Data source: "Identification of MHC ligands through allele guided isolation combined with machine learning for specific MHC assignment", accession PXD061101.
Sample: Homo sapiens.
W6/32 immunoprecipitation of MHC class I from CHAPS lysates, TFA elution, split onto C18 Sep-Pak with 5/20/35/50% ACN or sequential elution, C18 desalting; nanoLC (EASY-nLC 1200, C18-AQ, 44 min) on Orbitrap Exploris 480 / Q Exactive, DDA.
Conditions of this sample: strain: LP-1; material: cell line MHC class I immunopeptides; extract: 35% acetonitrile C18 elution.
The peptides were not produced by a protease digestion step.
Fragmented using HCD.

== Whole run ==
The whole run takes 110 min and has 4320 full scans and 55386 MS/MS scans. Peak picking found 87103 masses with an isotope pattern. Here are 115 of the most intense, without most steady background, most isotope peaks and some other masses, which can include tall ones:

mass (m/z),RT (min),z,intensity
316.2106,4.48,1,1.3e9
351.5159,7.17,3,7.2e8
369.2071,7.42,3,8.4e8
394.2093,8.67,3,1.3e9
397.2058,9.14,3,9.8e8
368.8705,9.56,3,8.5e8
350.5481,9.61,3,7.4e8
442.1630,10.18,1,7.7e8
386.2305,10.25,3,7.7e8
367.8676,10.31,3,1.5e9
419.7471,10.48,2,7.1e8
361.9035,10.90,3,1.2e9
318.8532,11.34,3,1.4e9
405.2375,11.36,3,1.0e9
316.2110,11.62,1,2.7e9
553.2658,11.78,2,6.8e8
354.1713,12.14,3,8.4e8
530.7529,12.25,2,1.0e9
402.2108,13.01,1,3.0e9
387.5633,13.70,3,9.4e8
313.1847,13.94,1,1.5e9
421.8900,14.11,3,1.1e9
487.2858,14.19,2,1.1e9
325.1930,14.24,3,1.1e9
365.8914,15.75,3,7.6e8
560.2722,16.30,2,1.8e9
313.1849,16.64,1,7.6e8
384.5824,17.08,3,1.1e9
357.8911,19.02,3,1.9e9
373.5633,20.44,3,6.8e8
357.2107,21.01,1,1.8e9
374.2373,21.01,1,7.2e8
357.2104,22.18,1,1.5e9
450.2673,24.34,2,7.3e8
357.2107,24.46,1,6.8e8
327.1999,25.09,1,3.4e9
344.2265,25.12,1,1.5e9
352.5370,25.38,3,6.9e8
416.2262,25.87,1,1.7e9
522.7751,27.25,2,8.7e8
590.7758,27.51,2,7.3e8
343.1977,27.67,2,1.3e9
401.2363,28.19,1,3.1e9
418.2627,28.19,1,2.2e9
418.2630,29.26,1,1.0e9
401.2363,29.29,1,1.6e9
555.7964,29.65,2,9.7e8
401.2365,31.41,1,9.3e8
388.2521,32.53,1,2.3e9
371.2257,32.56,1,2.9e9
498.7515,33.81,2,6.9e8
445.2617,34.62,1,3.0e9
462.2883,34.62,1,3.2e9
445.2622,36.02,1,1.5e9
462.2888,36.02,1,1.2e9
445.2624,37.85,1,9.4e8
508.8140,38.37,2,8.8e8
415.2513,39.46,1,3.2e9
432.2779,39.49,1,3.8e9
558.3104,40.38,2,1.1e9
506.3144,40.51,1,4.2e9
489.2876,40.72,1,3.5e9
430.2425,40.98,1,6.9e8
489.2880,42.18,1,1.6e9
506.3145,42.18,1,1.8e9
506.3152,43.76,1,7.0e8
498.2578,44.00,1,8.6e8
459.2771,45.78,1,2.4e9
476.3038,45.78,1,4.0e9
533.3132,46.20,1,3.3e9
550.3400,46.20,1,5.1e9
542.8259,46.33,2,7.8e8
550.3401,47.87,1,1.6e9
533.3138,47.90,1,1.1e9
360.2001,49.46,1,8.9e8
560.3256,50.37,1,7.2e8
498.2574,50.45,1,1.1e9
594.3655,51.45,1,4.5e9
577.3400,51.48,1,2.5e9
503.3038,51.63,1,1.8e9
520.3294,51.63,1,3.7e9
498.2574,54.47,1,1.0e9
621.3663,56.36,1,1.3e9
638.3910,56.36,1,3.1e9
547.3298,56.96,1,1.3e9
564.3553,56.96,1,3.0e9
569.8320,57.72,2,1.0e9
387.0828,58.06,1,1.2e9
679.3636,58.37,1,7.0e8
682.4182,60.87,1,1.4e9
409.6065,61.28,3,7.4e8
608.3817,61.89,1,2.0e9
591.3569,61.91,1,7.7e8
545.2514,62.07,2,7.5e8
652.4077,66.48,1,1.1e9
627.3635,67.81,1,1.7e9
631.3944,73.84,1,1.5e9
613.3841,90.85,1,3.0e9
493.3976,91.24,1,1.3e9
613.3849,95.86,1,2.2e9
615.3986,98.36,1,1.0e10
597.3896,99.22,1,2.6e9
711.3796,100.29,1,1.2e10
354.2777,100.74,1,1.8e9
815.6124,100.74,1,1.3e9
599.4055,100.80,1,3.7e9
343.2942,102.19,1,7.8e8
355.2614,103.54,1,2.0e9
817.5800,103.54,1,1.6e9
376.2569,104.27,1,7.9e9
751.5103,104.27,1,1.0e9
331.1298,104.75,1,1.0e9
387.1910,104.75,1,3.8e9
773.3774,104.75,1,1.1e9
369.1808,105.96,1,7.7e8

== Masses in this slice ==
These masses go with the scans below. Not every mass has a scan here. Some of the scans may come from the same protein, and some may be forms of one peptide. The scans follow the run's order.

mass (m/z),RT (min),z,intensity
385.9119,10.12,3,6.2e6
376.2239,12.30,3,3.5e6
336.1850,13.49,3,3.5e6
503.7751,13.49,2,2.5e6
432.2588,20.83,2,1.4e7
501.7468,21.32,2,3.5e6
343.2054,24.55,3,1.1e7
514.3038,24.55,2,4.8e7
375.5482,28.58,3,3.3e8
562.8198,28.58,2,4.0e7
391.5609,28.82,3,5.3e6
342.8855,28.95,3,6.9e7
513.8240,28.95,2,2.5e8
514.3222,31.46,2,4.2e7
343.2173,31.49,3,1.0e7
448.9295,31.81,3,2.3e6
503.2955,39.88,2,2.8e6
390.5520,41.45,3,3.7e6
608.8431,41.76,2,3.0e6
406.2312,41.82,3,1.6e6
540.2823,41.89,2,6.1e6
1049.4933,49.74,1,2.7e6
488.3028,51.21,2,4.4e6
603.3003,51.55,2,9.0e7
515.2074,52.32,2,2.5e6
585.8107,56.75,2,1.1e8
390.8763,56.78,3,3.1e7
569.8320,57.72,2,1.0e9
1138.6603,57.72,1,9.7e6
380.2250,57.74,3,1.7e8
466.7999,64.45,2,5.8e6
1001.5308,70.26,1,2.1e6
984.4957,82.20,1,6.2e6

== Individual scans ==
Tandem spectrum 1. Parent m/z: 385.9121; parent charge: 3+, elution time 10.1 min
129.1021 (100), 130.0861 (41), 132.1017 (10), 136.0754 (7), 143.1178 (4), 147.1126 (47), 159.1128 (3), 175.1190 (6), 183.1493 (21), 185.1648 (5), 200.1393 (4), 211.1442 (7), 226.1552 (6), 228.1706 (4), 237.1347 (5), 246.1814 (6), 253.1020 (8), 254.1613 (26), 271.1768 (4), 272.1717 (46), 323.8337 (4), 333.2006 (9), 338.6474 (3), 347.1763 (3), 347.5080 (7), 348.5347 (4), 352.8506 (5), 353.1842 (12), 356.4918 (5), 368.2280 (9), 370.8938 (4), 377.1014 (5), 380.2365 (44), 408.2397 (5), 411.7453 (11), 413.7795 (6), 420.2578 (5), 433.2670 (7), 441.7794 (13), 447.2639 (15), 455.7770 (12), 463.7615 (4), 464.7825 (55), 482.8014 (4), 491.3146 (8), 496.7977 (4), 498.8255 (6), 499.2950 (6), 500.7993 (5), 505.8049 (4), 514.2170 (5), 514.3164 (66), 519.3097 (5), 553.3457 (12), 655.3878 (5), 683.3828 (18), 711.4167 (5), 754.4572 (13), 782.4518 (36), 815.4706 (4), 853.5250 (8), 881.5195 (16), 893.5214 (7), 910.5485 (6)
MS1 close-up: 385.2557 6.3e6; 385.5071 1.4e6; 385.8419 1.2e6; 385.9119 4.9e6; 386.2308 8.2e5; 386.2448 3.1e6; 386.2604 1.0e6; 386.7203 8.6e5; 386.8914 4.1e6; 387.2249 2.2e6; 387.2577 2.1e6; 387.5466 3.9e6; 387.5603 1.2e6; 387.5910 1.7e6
Annotation:
147.1126 → y1 +K
246.1814 → y2 +V
159.1128 → y3++ +A
815.4706 → y7
408.2397 → y7++
464.7825 → y8++ +L
514.3164 → y9++ +V
228.1706 → b2 +KV
420.2578 → b7++
910.5485 → b8 +A
455.7770 → b8++
129.1021 → y1-H2O
130.0861 → y1-NH3
505.8049 → y9-NH3++
211.1442 → b2-NH3
411.7453 → b7-NH3++
893.5214 → b8-NH3
447.2639 → b8-NH3++
496.7977 → b9-NH3++
380.2365 → prec-NH3+++
Peptide call: KVLERVNAVK
ID confidence: 0.99
Protein: Proteasome activator complex subunit 2 (PSME2, Q9UL46)

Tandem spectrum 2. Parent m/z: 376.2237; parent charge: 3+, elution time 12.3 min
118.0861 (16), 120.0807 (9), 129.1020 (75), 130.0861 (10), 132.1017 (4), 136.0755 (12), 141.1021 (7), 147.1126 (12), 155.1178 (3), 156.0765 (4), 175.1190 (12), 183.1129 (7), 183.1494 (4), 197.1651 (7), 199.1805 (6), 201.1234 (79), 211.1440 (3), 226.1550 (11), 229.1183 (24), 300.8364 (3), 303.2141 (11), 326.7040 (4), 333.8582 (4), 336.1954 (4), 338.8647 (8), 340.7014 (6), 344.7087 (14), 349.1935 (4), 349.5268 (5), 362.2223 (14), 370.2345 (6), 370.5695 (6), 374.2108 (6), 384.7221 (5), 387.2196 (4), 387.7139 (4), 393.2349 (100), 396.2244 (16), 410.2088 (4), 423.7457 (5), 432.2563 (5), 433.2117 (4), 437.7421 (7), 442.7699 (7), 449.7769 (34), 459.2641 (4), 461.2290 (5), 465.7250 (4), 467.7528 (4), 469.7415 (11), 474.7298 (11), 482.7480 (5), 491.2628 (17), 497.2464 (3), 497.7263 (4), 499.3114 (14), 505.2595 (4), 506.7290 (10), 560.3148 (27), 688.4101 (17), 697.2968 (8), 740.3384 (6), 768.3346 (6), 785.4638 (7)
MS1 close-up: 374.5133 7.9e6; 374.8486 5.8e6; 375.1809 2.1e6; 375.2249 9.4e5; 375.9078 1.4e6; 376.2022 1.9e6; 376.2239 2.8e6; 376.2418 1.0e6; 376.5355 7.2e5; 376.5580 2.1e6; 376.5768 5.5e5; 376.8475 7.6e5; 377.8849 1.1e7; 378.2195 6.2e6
Annotation:
175.1190 → y1 +R
303.2141 → y2 +K
432.2563 → y3 +E
560.3148 → y4 +Q
688.4101 → y5 +K
344.7087 → y5++
785.4638 → y6 +P
393.2349 → y6++
449.7769 → y7++ +L
229.1183 → b2 +DL
336.1954 → y5-NH3++
384.7221 → y6-NH3++
201.1234 → a2
183.1494 → internal LP-CO
211.1440 → internal LP
226.1550 → internal PK
Peptide call: DLLPKQEKR
ID confidence: 0.99
Protein: Homocysteine-responsive endoplasmic reticulum-resident ubiquitin-like domain member 1 protein (HERPUD1, Q15011)

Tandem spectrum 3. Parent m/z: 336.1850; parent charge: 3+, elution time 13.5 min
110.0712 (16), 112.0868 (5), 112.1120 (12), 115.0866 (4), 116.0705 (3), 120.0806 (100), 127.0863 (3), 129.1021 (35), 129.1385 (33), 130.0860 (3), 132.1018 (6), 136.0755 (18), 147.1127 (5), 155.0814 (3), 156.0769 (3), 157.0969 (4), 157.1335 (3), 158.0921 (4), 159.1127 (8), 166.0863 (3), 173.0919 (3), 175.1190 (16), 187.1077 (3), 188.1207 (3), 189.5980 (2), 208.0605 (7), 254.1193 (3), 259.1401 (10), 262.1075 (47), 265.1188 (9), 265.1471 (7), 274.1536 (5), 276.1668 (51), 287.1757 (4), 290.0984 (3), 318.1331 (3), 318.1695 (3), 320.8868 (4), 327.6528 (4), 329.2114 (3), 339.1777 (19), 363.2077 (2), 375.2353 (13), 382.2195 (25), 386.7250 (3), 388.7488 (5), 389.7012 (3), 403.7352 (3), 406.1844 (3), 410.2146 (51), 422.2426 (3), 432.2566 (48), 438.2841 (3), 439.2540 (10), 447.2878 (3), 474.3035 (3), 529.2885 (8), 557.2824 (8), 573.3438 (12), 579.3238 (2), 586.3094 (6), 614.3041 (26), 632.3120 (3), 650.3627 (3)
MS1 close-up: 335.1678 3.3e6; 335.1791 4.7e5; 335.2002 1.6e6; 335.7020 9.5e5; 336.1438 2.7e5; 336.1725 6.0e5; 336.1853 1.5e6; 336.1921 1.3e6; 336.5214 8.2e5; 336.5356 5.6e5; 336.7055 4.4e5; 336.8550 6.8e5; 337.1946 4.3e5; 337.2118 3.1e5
Annotation:
175.1190 → y1 +R
276.1668 → y2 +T
375.2353 → y3 +V
188.1207 → y3++
432.2566 → y4 +G
579.3238 → y5 +F
650.3627 → y6 +A
403.7352 → y7++ +R
439.2540 → y8++ +A
632.3120 → b6
158.0921 → y1-NH3
259.1401 → y2-NH3
339.1777 → b3-H2O
410.2146 → b4-H2O
557.2824 → b5-H2O
614.3041 → b6-H2O
173.0919 → a2
129.1021 → internal GV-CO
157.0969 → internal GV
112.0868 → imm. R-NH3
120.0806 → imm. F
Peptide call: EARAFGVTR
ID confidence: 0.99
Protein: DNA polymerase eta (POLH, Q9Y253)

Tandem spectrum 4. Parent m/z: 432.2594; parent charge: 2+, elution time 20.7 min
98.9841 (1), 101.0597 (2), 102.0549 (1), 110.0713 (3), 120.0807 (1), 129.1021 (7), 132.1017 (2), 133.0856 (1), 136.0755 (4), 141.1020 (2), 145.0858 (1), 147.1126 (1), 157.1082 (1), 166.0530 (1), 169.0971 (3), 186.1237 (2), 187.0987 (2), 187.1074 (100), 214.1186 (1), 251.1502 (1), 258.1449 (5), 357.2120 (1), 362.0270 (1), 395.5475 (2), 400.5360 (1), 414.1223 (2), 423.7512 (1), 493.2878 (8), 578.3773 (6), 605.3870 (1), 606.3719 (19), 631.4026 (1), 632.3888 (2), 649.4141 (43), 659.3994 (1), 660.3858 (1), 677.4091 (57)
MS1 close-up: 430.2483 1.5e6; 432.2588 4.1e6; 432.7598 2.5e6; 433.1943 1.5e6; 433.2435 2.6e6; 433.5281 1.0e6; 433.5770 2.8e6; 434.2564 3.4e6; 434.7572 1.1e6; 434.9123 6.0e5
Annotation:
187.1074 → y2 +PA
258.1449 → y3 +A
493.2878 → b5
606.3719 → b6 +L
677.4091 → b7 +A
169.0971 → y2-H2O
659.3994 → b7-H2O
660.3858 → b7-NH3
578.3773 → a6
649.4141 → a7
Peptide call: RPAPALAPA
ID confidence: 0.80
Alternative assignments: none of these 0.20
Protein: Calsyntenin-1 (CLSTN1, O94985), if the peptide is right

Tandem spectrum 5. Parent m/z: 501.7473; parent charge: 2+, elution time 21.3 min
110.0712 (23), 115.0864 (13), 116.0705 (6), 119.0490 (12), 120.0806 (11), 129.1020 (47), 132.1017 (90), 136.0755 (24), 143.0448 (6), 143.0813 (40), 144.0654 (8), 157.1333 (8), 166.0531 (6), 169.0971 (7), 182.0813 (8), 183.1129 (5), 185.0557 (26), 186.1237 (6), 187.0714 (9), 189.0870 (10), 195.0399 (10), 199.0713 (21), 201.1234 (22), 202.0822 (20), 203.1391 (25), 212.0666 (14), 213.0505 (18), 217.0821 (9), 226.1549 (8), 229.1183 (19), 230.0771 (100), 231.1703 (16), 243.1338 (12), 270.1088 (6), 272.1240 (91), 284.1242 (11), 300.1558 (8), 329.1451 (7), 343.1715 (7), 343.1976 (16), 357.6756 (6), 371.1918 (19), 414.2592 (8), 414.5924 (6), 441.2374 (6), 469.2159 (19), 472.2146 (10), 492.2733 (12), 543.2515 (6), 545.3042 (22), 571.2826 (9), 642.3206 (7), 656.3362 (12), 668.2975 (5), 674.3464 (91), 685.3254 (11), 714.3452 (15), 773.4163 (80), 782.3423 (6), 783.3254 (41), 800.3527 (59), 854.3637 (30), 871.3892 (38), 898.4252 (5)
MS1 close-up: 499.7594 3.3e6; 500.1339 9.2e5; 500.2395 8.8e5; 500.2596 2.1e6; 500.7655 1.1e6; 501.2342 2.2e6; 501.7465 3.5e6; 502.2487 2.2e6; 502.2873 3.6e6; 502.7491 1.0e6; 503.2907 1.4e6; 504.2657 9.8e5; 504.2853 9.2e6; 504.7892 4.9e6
Annotation:
132.1017 → y1 +L
203.1391 → y2 +A
545.3042 → y5 +RAD
674.3464 → y6 +E
773.4163 → y7 +V
230.0771 → b2 +DN
329.1451 → b3 +V
685.3254 → b6 +ERA
800.3527 → b7 +D
871.3892 → b8 +A
300.1558 → y3-H2O
371.1918 → y4-H2O
656.3362 → y6-H2O
212.0666 → b2-H2O
213.0505 → b2-NH3
668.2975 → b6-NH3
782.3423 → b7-H2O
783.3254 → b7-NH3
854.3637 → b8-NH3
202.0822 → a2
187.0714 → internal AD
201.1234 → internal VE-CO
229.1183 → internal VE
343.1715 → internal RAD
472.2146 → internal ERAD
Peptide call: DNVERADAL
ID confidence: 0.99
Protein: Bifunctional arginine demethylase and lysyl-hydroxylase JMJD6 (JMJD6, Q6NYC1)

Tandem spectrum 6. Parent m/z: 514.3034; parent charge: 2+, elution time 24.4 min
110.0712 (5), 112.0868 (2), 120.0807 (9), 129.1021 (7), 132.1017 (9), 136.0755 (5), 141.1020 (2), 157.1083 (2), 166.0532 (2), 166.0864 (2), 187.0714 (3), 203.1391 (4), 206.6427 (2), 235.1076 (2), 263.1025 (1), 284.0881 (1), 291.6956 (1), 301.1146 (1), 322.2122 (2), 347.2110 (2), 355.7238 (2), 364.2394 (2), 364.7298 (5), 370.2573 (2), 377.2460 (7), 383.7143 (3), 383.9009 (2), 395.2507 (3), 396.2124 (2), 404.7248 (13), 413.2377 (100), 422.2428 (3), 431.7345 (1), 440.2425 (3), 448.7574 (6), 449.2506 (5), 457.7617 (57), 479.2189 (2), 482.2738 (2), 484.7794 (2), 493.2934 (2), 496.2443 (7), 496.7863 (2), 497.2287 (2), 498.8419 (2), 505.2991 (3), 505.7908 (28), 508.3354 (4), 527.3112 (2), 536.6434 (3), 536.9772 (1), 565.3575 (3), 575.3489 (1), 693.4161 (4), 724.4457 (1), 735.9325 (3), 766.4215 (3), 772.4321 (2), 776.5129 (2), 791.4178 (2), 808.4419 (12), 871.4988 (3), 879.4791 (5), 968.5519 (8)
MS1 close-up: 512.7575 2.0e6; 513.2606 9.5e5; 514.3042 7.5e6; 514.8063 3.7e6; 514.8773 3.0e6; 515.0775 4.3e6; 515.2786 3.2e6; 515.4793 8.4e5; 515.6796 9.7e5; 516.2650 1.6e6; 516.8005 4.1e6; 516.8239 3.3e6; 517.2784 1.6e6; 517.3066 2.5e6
Annotation:
132.1017 → y1 +L
203.1391 → y2 +A
772.4321 → y7
871.4988 → y8 +V
291.6956 → b5++
355.7238 → b6++ +Q
413.2377 → b7++ +D
448.7574 → b8++ +A
395.2507 → b3-NH3
508.3354 → b4-NH3
565.3575 → b5-NH3
693.4161 → b6-NH3
347.2110 → b6-NH3++
808.4419 → b7-NH3
404.7248 → b7-NH3++
879.4791 → b8-NH3
440.2425 → b8-NH3++
505.2991 → prec-H2O++
505.7908 → prec-NH3++
187.0714 → internal DA
301.1146 → internal GQD
112.0868 → imm. R-NH3
Peptide call: RVRLGQDAL
ID confidence: 0.99
Protein: Tapasin (TAPBP, O15533)

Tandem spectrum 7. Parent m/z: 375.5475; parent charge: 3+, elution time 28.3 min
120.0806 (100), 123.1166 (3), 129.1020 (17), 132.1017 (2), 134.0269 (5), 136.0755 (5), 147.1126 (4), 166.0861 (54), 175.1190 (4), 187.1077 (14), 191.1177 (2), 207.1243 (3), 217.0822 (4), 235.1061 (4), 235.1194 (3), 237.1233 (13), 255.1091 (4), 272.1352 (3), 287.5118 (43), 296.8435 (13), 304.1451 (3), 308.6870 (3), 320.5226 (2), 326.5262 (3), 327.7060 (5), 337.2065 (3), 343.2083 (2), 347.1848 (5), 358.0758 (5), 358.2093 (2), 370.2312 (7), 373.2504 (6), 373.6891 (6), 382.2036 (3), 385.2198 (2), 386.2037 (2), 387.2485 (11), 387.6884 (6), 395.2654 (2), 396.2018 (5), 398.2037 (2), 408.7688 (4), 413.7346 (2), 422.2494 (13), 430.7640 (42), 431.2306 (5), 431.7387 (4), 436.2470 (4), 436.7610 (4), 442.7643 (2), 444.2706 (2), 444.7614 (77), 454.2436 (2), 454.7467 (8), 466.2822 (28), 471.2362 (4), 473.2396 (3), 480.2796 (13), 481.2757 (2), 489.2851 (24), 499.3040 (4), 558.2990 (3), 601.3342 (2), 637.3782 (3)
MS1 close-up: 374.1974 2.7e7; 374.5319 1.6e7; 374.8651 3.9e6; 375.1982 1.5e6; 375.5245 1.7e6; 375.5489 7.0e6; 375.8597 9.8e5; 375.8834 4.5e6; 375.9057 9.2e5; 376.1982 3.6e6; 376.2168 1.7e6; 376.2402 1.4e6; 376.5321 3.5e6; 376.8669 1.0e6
Annotation:
166.0861 → y1 +F
237.1233 → y2 +A
471.2362 → y4 +PH
337.2065 → y8+++
272.1352 → b2 +DR
385.2198 → b3 +L
327.7060 → b5++ +LR
444.7614 → b7++ +PH
480.2796 → b8++ +A
255.1091 → b2-NH3
481.2757 → b4-NH3
637.3782 → b5-NH3
436.2470 → b7-NH3++
207.1243 → internal PH-CO
235.1194 → internal PH
120.0806 → imm. F
Peptide call: DRLLRPHAF
ID confidence: 0.95
Protein: Nuclear factor of activated T-cells, cytoplasmic 1 (NFATC1, O95644)

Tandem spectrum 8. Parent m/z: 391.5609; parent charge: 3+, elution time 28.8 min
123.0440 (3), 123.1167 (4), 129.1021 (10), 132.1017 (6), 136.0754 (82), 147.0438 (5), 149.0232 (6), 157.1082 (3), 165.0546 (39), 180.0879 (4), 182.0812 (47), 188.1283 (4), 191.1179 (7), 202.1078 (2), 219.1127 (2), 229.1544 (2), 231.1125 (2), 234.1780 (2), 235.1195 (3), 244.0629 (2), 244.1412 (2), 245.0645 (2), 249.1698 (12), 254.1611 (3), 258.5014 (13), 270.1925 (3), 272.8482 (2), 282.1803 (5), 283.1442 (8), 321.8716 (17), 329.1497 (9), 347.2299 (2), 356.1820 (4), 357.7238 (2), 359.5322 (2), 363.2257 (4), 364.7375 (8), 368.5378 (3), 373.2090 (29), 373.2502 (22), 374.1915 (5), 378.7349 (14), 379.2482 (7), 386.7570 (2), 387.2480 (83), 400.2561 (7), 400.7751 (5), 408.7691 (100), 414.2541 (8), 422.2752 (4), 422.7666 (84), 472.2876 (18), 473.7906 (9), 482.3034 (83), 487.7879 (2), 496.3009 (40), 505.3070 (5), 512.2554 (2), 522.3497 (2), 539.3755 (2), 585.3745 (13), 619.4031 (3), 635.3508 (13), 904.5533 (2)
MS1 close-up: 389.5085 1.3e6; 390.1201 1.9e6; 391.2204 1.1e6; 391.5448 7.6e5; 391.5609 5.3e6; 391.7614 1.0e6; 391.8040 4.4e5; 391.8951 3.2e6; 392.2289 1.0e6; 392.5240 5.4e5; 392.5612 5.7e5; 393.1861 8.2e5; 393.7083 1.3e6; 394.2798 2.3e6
Annotation:
182.0812 → y1 +Y
329.1497 → y2 +F
270.1925 → b2 +RL
539.3755 → b4 +LR
387.2480 → b6++ +PH
422.7666 → b7++ +A
496.3009 → b8++ +F
522.3497 → b4-NH3
619.4031 → b5-NH3
378.7349 → b6-NH3++
414.2541 → b7-NH3++
487.7879 → b8-NH3++
191.1179 → internal AF-CO
219.1127 → internal AF
235.1195 → internal PH
254.1611 → internal RP
136.0754 → imm. Y
Peptide call: RLLRPHAFY
ID confidence: 0.99
Protein: Nuclear factor of activated T-cells, cytoplasmic 1 (NFATC1, O95644)

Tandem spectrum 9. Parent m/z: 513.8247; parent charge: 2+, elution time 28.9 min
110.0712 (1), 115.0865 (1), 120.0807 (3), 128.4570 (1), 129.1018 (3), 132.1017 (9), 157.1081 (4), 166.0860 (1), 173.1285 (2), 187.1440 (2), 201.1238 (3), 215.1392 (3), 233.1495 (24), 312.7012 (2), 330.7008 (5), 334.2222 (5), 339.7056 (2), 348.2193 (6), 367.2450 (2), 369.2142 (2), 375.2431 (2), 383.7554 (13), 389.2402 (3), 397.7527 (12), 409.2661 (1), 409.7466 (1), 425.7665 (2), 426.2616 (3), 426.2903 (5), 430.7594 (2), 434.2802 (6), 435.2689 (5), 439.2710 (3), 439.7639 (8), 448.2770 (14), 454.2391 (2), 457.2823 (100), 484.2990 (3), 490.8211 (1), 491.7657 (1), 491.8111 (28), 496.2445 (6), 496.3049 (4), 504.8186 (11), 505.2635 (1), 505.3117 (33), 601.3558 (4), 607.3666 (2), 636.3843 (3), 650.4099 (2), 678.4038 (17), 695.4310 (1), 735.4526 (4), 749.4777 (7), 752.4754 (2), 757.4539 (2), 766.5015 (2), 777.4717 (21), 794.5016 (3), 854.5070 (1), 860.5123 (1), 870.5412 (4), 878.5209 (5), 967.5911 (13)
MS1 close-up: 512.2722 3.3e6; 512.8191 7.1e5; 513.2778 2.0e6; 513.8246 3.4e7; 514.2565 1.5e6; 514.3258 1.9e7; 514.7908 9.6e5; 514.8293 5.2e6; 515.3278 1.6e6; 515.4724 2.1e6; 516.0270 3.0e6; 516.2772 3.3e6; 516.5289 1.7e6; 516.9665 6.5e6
Annotation:
132.1017 → y1 +L
233.1495 → y2 +T
601.3558 → y6
757.4539 → y7 +R
870.5412 → y8 +I
426.2903 → b3 +RIR
312.7012 → b5++ +PT
695.4310 → b6 +A
348.2193 → b6++
794.5016 → b7 +V
397.7527 → b7++
448.2770 → b8++ +T
215.1392 → y2-H2O
409.2661 → b3-NH3
607.3666 → b5-NH3
678.4038 → b6-NH3
339.7056 → b6-NH3++
777.4717 → b7-NH3
389.2402 → b7-NH3++
878.5209 → b8-NH3
439.2710 → b8-H2O++
439.7639 → b8-NH3++
766.5015 → a7
504.8186 → prec-H2O++
505.3117 → prec-NH3++
173.1285 → internal VT-CO
201.1238 → internal VT
367.2450 → internal IRP
369.2142 → internal PTAV
Peptide call: RIRPTAVTL
ID confidence: 0.99
Protein: SUN domain-containing protein 2 (SUN2, Q9UH99)

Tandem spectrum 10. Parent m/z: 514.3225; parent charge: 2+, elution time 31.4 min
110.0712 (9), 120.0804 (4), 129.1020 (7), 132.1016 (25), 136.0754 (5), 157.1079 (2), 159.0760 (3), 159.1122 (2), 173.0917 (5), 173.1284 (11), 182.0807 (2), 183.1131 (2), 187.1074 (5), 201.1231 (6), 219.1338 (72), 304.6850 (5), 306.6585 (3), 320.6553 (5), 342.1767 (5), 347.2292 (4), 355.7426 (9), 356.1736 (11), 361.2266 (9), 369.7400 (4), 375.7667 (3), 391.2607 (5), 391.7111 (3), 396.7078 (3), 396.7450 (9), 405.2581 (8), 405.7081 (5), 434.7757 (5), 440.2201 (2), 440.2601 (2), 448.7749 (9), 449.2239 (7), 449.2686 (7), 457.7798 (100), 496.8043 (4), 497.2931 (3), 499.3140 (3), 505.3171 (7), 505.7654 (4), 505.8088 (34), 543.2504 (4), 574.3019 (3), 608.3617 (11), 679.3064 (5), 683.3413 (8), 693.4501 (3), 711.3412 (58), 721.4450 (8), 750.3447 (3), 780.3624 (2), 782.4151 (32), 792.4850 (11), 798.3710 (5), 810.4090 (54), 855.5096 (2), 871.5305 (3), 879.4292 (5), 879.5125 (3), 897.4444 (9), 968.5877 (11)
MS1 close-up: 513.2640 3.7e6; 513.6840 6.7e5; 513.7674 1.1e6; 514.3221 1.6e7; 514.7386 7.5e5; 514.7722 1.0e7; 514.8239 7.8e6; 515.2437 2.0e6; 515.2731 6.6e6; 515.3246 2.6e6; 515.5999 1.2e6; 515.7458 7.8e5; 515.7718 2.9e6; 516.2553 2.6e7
Annotation:
132.1016 → y1 +L
219.1338 → y2 +S
871.5305 → y8
369.7400 → b6++
405.2581 → b7++ +A
448.7749 → b8++ +S
201.1231 → y2-H2O
608.3617 → b5-NH3
304.6850 → b5-NH3++
721.4450 → b6-NH3
361.2266 → b6-NH3++
792.4850 → b7-NH3
396.7450 → b7-NH3++
879.5125 → b8-NH3
440.2601 → b8-NH3++
505.3171 → prec-H2O++
505.8088 → prec-NH3++
Peptide call: RIRAQLASL
ID confidence: 0.99
Protein: Deoxycytidine kinase (DCK, P27707)

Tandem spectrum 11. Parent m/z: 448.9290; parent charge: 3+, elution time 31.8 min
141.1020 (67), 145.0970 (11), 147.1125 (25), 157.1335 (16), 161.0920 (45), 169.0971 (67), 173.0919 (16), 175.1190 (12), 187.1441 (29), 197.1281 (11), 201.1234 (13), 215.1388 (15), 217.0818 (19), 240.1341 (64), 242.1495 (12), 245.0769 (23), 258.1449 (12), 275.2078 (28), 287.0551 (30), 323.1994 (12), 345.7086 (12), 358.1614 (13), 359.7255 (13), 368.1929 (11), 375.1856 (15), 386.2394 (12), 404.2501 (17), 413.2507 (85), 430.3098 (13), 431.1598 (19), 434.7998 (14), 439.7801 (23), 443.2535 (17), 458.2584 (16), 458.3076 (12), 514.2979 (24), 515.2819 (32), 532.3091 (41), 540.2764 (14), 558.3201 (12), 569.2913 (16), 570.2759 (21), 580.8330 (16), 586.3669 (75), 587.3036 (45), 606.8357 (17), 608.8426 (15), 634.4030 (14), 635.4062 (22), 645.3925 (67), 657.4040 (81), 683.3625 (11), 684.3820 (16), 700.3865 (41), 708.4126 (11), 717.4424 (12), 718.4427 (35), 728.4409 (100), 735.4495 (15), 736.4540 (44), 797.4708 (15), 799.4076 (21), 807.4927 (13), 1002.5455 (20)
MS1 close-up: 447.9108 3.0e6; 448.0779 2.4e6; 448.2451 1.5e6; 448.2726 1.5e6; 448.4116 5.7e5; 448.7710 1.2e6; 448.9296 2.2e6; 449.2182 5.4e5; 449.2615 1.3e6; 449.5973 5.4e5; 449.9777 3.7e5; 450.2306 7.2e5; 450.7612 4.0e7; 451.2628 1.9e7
Annotation:
147.1125 → y1 +K
275.2078 → y2 +K
404.2501 → y3 +E
532.3091 → y4 +Q
645.3925 → y5 +L
323.1994 → y5++
1002.5455 → y8 +DEI
558.3201 → y9++ +L
608.8426 → y10++ +T
458.2584 → b4
587.3036 → b5 +E
700.3865 → b6 +I
386.2394 → y3-H2O
514.2979 → y4-H2O
515.2819 → y4-NH3
258.1449 → y4-NH3++
569.2913 → b5-H2O
570.2759 → b5-NH3
683.3625 → b6-NH3
443.2535 → prec-NH3+++
358.1614 → internal LDE
Peptide call: KTLDEILQEKK
ID confidence: 0.99
Protein: Cyclin-dependent kinase 11A (CDK11A, Q9UQ88) (or a close relative)

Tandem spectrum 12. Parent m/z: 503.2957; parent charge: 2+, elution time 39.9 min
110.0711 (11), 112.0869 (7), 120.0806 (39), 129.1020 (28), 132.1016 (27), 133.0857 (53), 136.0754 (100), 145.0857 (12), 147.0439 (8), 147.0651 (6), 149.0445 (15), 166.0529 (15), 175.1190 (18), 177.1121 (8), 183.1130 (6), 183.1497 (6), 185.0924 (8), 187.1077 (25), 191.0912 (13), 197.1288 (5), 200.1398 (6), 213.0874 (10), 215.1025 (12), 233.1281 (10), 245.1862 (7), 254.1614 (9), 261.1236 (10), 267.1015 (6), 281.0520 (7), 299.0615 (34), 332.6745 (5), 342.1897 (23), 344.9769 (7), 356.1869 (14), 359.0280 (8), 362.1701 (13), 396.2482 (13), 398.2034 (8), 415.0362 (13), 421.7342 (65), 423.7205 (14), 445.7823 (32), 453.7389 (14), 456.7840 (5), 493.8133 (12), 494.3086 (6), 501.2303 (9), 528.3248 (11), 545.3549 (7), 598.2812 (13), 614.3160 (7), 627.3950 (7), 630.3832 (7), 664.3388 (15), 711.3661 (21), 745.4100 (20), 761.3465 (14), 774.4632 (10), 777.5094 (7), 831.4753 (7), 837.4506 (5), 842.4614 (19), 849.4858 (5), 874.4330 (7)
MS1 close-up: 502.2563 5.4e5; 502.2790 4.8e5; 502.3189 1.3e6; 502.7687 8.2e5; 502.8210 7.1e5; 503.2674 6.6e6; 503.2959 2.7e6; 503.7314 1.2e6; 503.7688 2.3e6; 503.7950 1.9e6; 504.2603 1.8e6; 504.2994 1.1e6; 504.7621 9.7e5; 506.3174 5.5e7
Annotation:
175.1190 → y1 +R
545.3549 → y4 +LTR
396.2482 → y6++ +FV
445.7823 → y7++ +V
215.1025 → b2 +DV
362.1701 → b3 +F
831.4753 → b7
528.3248 → y4-NH3
627.3950 → y5-NH3
774.4632 → y6-NH3
187.1077 → a2
112.0869 → imm. R-NH3
120.0806 → imm. F
Peptide call: DVFVLTRR
ID confidence: 0.90
Protein: SUN domain-containing protein 2 (SUN2, Q9UH99)
Likely interfering peptide: YPDGKAEIL (2+, m/z 503.27): y1 132.1016, y2 245.1862, b2 261.1236, y6 630.3832, y7 745.4100, b7 761.3465, y8 842.4614, b8 874.4330

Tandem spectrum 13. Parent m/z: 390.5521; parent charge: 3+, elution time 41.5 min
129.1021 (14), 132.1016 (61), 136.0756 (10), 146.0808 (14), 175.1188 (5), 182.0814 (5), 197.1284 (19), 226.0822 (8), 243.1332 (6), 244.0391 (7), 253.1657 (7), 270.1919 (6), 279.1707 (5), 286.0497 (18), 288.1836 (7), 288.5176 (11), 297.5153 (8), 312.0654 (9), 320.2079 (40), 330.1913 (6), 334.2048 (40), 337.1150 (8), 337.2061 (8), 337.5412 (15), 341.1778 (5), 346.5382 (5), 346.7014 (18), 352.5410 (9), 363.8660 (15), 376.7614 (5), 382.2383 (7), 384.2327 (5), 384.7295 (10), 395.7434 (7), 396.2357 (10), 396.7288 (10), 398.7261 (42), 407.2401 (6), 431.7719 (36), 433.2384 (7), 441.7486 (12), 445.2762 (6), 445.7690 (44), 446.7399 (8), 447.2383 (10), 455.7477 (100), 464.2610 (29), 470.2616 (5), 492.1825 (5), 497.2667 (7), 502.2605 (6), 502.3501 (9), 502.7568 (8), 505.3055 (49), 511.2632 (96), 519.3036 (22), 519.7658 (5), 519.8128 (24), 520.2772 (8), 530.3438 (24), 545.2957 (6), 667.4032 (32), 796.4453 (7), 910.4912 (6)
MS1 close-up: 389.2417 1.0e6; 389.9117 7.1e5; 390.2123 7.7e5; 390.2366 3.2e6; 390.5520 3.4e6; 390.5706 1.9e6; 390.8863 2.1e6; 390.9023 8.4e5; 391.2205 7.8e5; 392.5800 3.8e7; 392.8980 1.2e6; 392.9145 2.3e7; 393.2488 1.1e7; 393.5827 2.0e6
Annotation:
132.1016 → y1 +L
270.1919 → b2 +LR
530.3438 → b4 +FL
667.4032 → b5 +H
334.2048 → b5++
796.4453 → b6 +E
398.7261 → b6++
910.4912 → b7 +N
455.7477 → b7++
243.1332 → y2-NH3
253.1657 → b2-NH3
446.7399 → b7-H2O++
447.2383 → b7-NH3++
511.2632 → b8-NH3++
502.3501 → a4
Peptide call: LRFLHENQL
ID confidence: 0.99
Protein: Dual specificity protein kinase CLK3 (CLK3, P49761)

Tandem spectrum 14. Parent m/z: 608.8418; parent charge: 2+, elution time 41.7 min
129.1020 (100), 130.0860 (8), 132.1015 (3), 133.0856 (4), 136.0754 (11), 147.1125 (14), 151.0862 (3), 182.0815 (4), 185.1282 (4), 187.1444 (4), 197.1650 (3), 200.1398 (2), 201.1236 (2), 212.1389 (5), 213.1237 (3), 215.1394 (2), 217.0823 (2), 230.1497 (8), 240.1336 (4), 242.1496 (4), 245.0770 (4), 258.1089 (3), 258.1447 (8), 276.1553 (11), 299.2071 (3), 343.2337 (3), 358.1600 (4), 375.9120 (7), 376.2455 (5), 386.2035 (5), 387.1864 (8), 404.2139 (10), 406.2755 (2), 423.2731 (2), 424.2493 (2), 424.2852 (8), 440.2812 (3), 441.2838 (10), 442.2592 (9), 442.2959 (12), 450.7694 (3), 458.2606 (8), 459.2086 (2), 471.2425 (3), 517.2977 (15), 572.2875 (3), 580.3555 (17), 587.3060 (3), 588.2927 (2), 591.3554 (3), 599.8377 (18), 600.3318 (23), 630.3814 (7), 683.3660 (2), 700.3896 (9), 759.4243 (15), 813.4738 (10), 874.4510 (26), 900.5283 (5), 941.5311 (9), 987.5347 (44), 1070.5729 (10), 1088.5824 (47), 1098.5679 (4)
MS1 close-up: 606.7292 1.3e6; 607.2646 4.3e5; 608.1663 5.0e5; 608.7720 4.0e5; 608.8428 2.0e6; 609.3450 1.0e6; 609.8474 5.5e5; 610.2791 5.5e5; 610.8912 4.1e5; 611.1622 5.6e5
Relative to scan 11, this peptide measures about 128.10 Da lighter. Recurring here: that scan's b4, b5, b6 and y1. Moved by the same mass: that scan's y3 to 276.1553 (y2 here), y4 to 404.2139 (y3 here), y5 to 517.2977 (y4 here), y8 to 874.4510 (y7 here).
Annotation:
147.1125 → y1 +K
276.1553 → y2 +E
404.2139 → y3 +Q
517.2977 → y4 +L
630.3814 → y5 +I
759.4243 → y6 +E
874.4510 → y7 +D
987.5347 → y8 +L
1088.5824 → y9 +T
230.1497 → b2 +KT
343.2337 → b3 +L
458.2606 → b4 +D
587.3060 → b5 +E
700.3896 → b6 +I
813.4738 → b7 +L
941.5311 → b8 +Q
1070.5729 → b9 +E
129.1020 → y1-H2O
130.0860 → y1-NH3
258.1447 → y2-H2O
386.2035 → y3-H2O
387.1864 → y3-NH3
212.1389 → b2-H2O
213.1237 → b2-NH3
683.3660 → b6-NH3
599.8377 → prec-H2O++
600.3318 → prec-NH3++
187.1444 → internal TL-CO
215.1394 → internal TL
217.0823 → internal DE-CO
242.1496 → internal LQ
245.0770 → internal DE
258.1089 → internal QE
358.1600 → internal LDE
459.2086 → internal TLDE
471.2425 → internal LDEI
Peptide call: KTLDEILQEK
ID confidence: 0.99
Protein: Cyclin-dependent kinase 11A (CDK11A, Q9UQ88) (or a close relative)

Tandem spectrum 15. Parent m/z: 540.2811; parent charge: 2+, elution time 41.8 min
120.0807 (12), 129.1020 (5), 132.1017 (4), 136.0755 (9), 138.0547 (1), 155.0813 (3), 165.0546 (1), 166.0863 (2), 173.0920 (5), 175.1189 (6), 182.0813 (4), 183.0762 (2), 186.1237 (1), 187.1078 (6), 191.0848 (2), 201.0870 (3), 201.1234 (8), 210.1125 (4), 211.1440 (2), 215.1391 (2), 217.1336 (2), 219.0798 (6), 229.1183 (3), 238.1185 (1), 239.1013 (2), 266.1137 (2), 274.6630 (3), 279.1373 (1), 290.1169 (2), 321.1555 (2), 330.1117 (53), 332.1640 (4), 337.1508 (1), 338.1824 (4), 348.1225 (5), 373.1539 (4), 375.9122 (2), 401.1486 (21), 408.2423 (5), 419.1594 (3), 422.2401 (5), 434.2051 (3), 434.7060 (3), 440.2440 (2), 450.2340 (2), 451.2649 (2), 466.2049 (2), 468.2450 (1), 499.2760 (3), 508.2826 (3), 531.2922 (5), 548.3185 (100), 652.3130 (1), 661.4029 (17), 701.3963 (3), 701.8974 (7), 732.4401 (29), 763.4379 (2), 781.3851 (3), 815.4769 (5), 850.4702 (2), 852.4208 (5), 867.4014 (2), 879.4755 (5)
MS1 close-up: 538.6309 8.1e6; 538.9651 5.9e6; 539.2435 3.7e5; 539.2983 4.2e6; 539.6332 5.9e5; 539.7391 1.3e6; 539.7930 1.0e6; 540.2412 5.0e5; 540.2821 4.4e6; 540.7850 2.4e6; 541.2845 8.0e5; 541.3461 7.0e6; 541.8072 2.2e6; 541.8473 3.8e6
Annotation:
175.1189 → y1 +R
338.1824 → y2 +Y
451.2649 → y3 +L
548.3185 → y4 +P
274.6630 → y4++
661.4029 → y5 +L
732.4401 → y6 +A
879.4755 → y7 +M[+15.9949]
440.2440 → y7++
201.0870 → b2 +EA
348.1225 → b3 +M[+15.9949]
419.1594 → b4 +A
321.1555 → y2-NH3
531.2922 → y4-NH3
815.4769 → y7-CH4SO
408.2423 → y7-CH4SO++
183.0762 → b2-H2O
330.1117 → b3-H2O
401.1486 → b4-H2O
468.2450 → b5-CH4SO
173.0920 → a2
508.2826 → prec-CH4SO++
191.0848 → internal AM[+15.9949]-CO
211.1440 → internal LP
219.0798 → internal AM[+15.9949]
290.1169 → internal AM[+15.9949]A
332.1640 → internal M[+15.9949]AL
136.0755 → imm. Y
Peptide call: EAM[+15.9949]ALPLYR
ID confidence: 0.99
Protein: Diphthine--ammonia ligase (DPH6, Q7L8W6)

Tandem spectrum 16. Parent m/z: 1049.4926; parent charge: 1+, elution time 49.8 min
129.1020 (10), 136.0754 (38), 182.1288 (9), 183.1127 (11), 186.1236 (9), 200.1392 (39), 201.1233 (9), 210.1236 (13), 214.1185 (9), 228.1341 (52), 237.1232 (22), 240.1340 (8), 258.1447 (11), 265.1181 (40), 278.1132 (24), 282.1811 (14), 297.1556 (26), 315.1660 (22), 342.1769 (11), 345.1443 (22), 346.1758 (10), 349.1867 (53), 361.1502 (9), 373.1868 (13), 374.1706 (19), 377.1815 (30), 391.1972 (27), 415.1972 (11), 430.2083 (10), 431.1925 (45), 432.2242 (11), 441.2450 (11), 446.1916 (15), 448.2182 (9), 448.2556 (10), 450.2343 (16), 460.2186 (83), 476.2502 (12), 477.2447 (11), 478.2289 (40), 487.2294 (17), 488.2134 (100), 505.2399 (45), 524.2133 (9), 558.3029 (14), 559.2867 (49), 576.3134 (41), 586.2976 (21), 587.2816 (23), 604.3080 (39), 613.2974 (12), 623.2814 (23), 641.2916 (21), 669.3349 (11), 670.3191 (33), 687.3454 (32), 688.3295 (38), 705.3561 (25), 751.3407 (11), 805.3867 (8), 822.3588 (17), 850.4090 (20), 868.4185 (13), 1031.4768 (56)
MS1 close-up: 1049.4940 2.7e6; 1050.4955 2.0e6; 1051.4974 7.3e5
Annotation:
345.1443 → y2 +YY
446.1916 → y3 +T
822.3588 → y7
228.1341 → b2 +QV
391.1972 → b3 +Y
448.2182 → b4 +G
505.2399 → b5 +G
604.3080 → b6 +V
705.3561 → b7 +T
868.4185 → b8 +Y
641.2916 → y6-H2O
430.2083 → b4-H2O
431.1925 → b4-NH3
487.2294 → b5-H2O
488.2134 → b5-NH3
586.2976 → b6-H2O
587.2816 → b6-NH3
687.3454 → b7-H2O
688.3295 → b7-NH3
850.4090 → b8-H2O
200.1392 → a2
477.2447 → a5
576.3134 → a6
1031.4768 → prec-H2O
183.1127 → internal VT-H2O
201.1233 → internal VT
214.1185 → internal GGV
237.1232 → internal TY-CO
240.1340 → internal GVT-H2O
258.1447 → internal GVT
265.1181 → internal TY
278.1132 → internal YGG
315.1660 → internal GGVT
377.1815 → internal VYGG
136.0754 → imm. Y
Peptide call: QVYGGVTYY
ID confidence: 0.99
Protein: Protein CASC3 (CASC3, O15234)

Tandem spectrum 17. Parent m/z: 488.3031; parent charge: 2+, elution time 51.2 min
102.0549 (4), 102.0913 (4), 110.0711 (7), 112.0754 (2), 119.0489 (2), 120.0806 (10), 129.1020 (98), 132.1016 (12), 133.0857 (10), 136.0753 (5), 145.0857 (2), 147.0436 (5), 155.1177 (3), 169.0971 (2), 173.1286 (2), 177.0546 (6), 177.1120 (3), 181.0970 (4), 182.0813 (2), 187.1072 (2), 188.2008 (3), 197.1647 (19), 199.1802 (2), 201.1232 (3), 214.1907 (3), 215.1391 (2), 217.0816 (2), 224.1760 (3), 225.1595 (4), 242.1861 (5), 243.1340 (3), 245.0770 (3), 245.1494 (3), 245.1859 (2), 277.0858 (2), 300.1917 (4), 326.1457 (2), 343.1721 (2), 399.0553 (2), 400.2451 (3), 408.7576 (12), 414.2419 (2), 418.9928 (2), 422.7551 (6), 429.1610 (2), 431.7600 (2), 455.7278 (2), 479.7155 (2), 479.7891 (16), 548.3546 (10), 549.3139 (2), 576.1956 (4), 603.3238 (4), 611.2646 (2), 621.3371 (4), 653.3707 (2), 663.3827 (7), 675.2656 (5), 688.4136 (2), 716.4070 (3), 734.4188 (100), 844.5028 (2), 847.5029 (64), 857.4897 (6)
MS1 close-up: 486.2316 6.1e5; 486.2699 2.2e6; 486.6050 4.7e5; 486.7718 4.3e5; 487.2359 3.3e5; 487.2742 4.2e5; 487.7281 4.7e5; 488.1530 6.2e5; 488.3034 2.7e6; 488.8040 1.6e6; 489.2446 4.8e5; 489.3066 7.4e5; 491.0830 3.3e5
Annotation:
132.1016 → y1 +L
245.1859 → y2 +L
548.3546 → y4 +RF
663.3827 → y5 +D
734.4188 → y6 +A
847.5029 → y7 +I
242.1861 → b2 +KI
844.5028 → b7
422.7551 → b7++
716.4070 → y6-H2O
224.1760 → b2-H2O
225.1595 → b2-NH3
414.2419 → b7-NH3++
214.1907 → a2
479.7891 → prec-NH3++
343.1721 → internal ADR
120.0806 → imm. F
Peptide call: KIADRFLL
ID confidence: 0.99
Protein: LIM domain transcription factor LMO4 (LMO4, P61968)

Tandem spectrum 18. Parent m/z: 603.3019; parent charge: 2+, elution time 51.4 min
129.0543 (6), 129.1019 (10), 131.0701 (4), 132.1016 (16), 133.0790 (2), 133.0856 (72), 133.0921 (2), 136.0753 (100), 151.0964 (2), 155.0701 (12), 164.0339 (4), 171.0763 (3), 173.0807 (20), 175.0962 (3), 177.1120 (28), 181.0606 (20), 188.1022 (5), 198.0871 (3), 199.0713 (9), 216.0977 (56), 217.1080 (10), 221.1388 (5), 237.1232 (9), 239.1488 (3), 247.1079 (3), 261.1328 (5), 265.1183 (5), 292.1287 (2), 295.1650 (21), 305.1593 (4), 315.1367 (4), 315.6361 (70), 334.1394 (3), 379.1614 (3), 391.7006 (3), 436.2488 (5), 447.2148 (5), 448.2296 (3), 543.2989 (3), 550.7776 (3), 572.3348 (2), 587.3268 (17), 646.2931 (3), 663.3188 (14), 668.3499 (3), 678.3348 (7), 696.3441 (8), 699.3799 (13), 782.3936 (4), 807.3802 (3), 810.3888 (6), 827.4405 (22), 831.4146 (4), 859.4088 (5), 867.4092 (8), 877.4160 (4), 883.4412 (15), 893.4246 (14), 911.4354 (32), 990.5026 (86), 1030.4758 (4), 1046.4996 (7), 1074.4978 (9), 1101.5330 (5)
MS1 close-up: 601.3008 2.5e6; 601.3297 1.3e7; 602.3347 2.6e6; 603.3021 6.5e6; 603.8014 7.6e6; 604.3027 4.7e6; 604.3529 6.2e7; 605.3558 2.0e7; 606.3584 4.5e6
Annotation:
132.1016 → y1 +L
295.1650 → y2 +Y
699.3799 → y5 +RFT
827.4405 → y6 +Q
990.5026 → y7 +Y
216.0977 → b2 +SQ
379.1614 → b3 +Y
663.3188 → b5 +QR
810.3888 → b6 +F
911.4354 → b7 +T
1074.4978 → b8 +Y
1101.5330 → y8-NH3
550.7776 → y8-H2O++
198.0871 → b2-H2O
199.0713 → b2-NH3
646.2931 → b5-NH3
893.4246 → b7-H2O
447.2148 → b7-H2O++
188.1022 → a2
782.3936 → a6
883.4412 → a7
1046.4996 → a8
237.1232 → internal TY-CO
247.1079 → internal TY-H2O
265.1183 → internal TY
292.1287 → internal QY
448.2296 → internal YQR
136.0753 → imm. Y
Peptide call: SQYQRFTYL
ID confidence: 0.99
Protein: Nuclear factor of activated T-cells, cytoplasmic 1 (NFATC1, O95644)

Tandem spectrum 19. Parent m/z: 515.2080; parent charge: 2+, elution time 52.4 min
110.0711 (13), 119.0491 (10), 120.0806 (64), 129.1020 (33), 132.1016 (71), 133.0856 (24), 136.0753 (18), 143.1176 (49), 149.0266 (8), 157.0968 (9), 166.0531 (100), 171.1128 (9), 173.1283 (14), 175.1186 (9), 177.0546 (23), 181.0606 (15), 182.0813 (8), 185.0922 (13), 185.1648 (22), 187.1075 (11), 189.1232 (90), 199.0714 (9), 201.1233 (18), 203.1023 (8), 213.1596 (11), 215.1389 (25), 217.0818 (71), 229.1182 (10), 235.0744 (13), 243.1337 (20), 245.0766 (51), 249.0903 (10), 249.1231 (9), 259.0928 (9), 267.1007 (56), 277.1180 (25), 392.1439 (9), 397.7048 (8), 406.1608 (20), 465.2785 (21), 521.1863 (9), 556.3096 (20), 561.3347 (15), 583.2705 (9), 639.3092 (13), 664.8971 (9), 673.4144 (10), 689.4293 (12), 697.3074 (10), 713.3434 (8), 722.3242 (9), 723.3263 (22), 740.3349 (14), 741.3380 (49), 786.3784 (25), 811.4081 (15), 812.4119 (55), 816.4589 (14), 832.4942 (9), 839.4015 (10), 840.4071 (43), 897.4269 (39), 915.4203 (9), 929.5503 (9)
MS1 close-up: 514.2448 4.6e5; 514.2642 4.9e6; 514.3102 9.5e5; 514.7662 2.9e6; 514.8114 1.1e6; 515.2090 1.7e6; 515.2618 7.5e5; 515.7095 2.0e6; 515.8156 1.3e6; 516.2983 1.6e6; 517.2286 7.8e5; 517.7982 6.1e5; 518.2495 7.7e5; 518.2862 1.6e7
Annotation:
166.0531 → y1 +M[+15.9949]
267.1007 → y2 +T
245.0766 → b2 +DE
392.1439 → b3 +F
521.1863 → b4 +E
203.1023 → y2-CH4SO
249.0903 → y2-H2O
217.0818 → a2
406.1608 → internal EFE
120.0806 → imm. F
Peptide call: DEFEELTM[+15.9949]
ID confidence: 0.99
Protein: Deoxycytidine kinase (DCK, P27707)

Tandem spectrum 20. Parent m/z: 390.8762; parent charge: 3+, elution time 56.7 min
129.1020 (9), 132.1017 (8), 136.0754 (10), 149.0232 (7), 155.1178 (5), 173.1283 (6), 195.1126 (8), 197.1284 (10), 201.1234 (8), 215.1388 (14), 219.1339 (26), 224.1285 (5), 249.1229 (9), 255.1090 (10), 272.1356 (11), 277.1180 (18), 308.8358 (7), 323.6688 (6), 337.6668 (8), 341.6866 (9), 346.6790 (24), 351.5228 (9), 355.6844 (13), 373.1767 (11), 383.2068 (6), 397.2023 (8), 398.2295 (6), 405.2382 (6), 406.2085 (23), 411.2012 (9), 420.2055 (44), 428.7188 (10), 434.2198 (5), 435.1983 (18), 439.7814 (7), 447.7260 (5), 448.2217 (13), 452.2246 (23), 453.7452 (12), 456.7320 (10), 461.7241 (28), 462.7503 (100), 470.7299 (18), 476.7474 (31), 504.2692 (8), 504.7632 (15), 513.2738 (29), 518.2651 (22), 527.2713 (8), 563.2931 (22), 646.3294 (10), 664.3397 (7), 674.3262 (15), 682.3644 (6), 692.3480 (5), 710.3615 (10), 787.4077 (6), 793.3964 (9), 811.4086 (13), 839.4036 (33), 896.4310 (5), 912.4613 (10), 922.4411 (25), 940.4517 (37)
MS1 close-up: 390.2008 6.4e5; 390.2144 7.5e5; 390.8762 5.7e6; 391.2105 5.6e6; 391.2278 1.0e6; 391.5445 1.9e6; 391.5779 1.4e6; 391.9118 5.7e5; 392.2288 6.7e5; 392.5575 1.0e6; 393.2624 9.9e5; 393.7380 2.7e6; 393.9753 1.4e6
Annotation:
219.1339 → y2 +TV
272.1356 → b2 +DR
435.1983 → b3 +Y
563.2931 → b4 +K
710.3615 → b5 +F
355.6844 → b5++
839.4036 → b6 +E
420.2055 → b6++
476.7474 → b7++ +I
527.2713 → b8++ +T
201.1234 → y2-H2O
255.1090 → b2-NH3
692.3480 → b5-H2O
346.6790 → b5-H2O++
411.2012 → b6-H2O++
518.2651 → b8-H2O++
682.3644 → a5
811.4086 → a6
136.0754 → imm. Y
Peptide call: DRYKFEITV
ID confidence: 0.99
Protein: Wolframin (WFS1, O76024)

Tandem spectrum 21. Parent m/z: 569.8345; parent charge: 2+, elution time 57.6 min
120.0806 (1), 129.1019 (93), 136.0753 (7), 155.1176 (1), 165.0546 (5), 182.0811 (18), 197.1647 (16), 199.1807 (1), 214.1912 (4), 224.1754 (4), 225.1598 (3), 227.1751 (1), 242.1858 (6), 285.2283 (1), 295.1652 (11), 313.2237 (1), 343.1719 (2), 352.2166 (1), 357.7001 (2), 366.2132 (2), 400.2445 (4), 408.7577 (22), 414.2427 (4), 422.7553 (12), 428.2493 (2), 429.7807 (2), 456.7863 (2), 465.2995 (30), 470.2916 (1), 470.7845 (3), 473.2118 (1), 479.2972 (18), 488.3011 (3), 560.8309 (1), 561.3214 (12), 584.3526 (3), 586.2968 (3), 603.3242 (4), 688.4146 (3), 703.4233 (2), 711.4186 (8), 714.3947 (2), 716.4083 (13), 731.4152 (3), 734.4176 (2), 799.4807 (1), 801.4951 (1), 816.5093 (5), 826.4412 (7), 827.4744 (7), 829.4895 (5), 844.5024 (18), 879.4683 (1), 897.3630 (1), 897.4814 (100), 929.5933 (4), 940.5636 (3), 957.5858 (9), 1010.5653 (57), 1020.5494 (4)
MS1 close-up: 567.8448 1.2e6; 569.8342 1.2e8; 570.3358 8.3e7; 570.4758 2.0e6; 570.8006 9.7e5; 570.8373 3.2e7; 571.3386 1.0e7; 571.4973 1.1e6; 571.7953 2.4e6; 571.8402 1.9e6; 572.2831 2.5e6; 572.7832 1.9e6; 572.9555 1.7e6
Against scan 17, the neutral mass is about 163.06 Da heavier. The peaks in common include that scan's b2, b7 and b7++. Moved by the same mass: that scan's y1 to 295.1652 (y2 here), y4 to 711.4186 (y5 here), y5 to 826.4412 (y6 here), y6 to 897.4814 (y7 here), y7 to 1010.5653 (y8 here).
Annotation:
182.0811 → y1 +Y
295.1652 → y2 +L
711.4186 → y5 +RFL
826.4412 → y6 +D
897.4814 → y7 +A
1010.5653 → y8 +I
242.1858 → b2 +KI
313.2237 → b3 +A
428.2493 → b4 +D
584.3526 → b5 +R
731.4152 → b6 +F
366.2132 → b6++
844.5024 → b7 +L
422.7553 → b7++
957.5858 → b8 +L
479.2972 → b8++
879.4683 → y7-H2O
224.1754 → b2-H2O
225.1598 → b2-NH3
714.3947 → b6-NH3
357.7001 → b6-NH3++
827.4744 → b7-NH3
414.2427 → b7-NH3++
940.5636 → b8-NH3
470.2916 → b8-H2O++
470.7845 → b8-NH3++
214.1912 → a2
285.2283 → a3
703.4233 → a6
816.5093 → a7
929.5933 → a8
560.8309 → prec-H2O++
561.3214 → prec-NH3++
199.1807 → internal LL-CO
227.1751 → internal LL
343.1719 → internal ADR
120.0806 → imm. F
136.0753 → imm. Y
Peptide call: KIADRFLLY
ID confidence: 0.99
Protein: LIM domain transcription factor LMO4 (LMO4, P61968)

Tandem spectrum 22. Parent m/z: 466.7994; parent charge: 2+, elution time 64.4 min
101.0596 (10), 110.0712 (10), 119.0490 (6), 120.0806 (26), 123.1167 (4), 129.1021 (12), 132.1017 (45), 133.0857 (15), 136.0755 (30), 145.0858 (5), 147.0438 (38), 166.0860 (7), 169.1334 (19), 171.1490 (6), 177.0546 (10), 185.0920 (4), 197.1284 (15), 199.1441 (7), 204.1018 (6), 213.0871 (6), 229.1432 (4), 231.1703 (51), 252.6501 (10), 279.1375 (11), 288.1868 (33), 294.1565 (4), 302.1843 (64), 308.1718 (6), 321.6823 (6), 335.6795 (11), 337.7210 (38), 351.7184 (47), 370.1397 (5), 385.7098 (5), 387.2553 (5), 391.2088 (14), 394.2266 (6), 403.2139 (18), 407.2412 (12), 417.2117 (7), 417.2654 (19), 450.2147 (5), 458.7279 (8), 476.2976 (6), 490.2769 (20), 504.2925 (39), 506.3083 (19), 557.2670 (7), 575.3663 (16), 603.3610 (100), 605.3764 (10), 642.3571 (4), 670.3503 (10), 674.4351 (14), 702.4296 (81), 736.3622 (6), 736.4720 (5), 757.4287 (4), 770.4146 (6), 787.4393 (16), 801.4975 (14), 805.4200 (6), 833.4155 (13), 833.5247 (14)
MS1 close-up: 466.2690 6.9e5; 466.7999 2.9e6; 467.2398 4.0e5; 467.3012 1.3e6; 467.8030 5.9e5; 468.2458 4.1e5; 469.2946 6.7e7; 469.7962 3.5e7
Annotation:
132.1017 → y1 +L
231.1703 → y2 +V
736.4720 → y7
833.5247 → y8 +P
417.2654 → y8++
197.1284 → b2 +VP
490.2769 → b5 +VGH
603.3610 → b6 +L
302.1843 → b6++
702.4296 → b7 +V
351.7184 → b7++
801.4975 → b8 +V
169.1334 → a2
575.3663 → a6
674.4351 → a7
171.1490 → internal VV-CO
199.1441 → internal VV
294.1565 → internal VGH
308.1718 → internal GHL
391.2088 → internal PVGH
407.2412 → internal VGHL
504.2925 → internal PVGHL
110.0712 → imm. H
Peptide call: VPVGHLVVL
ID confidence: 0.99
Protein: Wolframin (WFS1, O76024)

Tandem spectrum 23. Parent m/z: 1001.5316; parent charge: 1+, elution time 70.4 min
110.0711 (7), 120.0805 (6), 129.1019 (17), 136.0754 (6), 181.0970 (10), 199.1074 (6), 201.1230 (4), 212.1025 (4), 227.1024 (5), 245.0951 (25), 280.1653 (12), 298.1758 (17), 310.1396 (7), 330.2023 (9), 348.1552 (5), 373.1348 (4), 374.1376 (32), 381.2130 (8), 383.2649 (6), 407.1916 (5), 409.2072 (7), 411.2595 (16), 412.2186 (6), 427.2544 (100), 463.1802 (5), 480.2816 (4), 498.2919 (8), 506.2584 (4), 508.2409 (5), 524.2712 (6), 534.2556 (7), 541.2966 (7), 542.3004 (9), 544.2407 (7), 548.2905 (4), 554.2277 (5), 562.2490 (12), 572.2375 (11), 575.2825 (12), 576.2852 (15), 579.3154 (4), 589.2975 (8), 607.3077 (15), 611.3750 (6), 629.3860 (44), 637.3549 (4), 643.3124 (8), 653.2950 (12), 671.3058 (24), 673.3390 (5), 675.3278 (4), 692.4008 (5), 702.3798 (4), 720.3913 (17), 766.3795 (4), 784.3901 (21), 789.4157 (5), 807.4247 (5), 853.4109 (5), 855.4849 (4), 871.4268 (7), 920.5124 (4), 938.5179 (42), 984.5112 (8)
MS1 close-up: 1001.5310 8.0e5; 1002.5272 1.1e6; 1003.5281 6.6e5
Annotation:
330.2023 → y3 +PTL
427.2544 → y4 +P
498.2919 → y5 +A
692.4008 → y7 +PP
807.4247 → y8 +D
310.1396 → b3 +PPD
407.1916 → b4 +P
575.2825 → b6 +PA
480.2816 → y5-H2O
789.4157 → y8-H2O
984.5112 → prec-NH3
Peptide call: PPDPPAPPTL
ID confidence: 0.75
Alternative assignments: PPDPPAPPTI 0.20
Protein: Protein CNPPD1 (CNPPD1, Q9BV87) (or a close relative)

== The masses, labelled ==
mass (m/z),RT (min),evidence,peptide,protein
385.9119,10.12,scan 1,KVLERVNAVK,PSME2
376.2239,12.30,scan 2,DLLPKQEKR,HERPUD1
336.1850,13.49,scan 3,EARAFGVTR,POLH
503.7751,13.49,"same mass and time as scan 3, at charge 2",EARAFGVTR,POLH
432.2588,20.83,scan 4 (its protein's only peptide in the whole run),RPAPALAPA (uncertain),"CLSTN1, if the peptide is right (rests on one peptide)"
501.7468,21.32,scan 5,DNVERADAL,JMJD6
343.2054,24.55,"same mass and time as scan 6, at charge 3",RVRLGQDAL,TAPBP
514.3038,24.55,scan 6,RVRLGQDAL,TAPBP
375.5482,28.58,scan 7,DRLLRPHAF,NFATC1
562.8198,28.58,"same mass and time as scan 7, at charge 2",DRLLRPHAF,NFATC1
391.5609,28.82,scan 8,RLLRPHAFY,NFATC1
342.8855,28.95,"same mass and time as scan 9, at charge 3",RIRPTAVTL,SUN2
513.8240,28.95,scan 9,RIRPTAVTL,SUN2
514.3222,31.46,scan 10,RIRAQLASL,DCK
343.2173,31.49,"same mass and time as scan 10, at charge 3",RIRAQLASL,DCK
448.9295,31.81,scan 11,KTLDEILQEKK,CDK11A (or a close relative)
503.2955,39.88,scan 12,DVFVLTRR,SUN2
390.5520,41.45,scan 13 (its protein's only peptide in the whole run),LRFLHENQL,CLK3 (rests on one peptide)
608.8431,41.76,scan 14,KTLDEILQEK,CDK11A (or a close relative)
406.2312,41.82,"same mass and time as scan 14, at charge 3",KTLDEILQEK,CDK11A (or a close relative)
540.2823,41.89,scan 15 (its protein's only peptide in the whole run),EAM[+15.9949]ALPLYR,DPH6 (rests on one peptide)
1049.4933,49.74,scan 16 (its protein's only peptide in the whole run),QVYGGVTYY,CASC3 (rests on one peptide)
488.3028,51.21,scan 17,KIADRFLL,LMO4
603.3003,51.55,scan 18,SQYQRFTYL,NFATC1
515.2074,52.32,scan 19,DEFEELTM[+15.9949],DCK
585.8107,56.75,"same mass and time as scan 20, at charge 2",DRYKFEITV,WFS1
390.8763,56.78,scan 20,DRYKFEITV,WFS1
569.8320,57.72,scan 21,KIADRFLLY,LMO4
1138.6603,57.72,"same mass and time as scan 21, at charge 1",KIADRFLLY,LMO4
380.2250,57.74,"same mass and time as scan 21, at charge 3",KIADRFLLY,LMO4
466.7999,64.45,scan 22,VPVGHLVVL,WFS1
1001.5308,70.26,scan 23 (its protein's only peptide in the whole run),PPDPPAPPTL (I or L uncertain),CNPPD1 (or a close relative) (rests on one peptide)
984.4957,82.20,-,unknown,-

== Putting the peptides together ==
- Scans 7, 8 and 18: 3 peptides of Nuclear factor of activated T-cells, cytoplasmic 1 (NFATC1, O95644). These scans cover residues 483-492 and 686-694 of its 943 residues.
- Scans 9 and 12: 2 peptides of SUN domain-containing protein 2 (SUN2, Q9UH99). These scans cover residues 199-206 and 618-626 of its 717 residues.
- Scans 10 and 19: 2 peptides of Deoxycytidine kinase (DCK, P27707). These scans cover residues 66-73 and 104-112 of its 260 residues.
- Scans 11 and 14: 2 peptides of Cyclin-dependent kinase 11A (CDK11A, Q9UQ88). These scans cover residues 11-21 of its 783 residues. Each could also come from a close relative.
- Scans 17 and 21: 2 peptides of LIM domain transcription factor LMO4 (LMO4, P61968). These scans cover residues 29-37 of its 165 residues.
- Scans 20 and 22: 2 peptides of Wolframin (WFS1, O76024). These scans cover residues 491-499 and 771-779 of its 890 residues.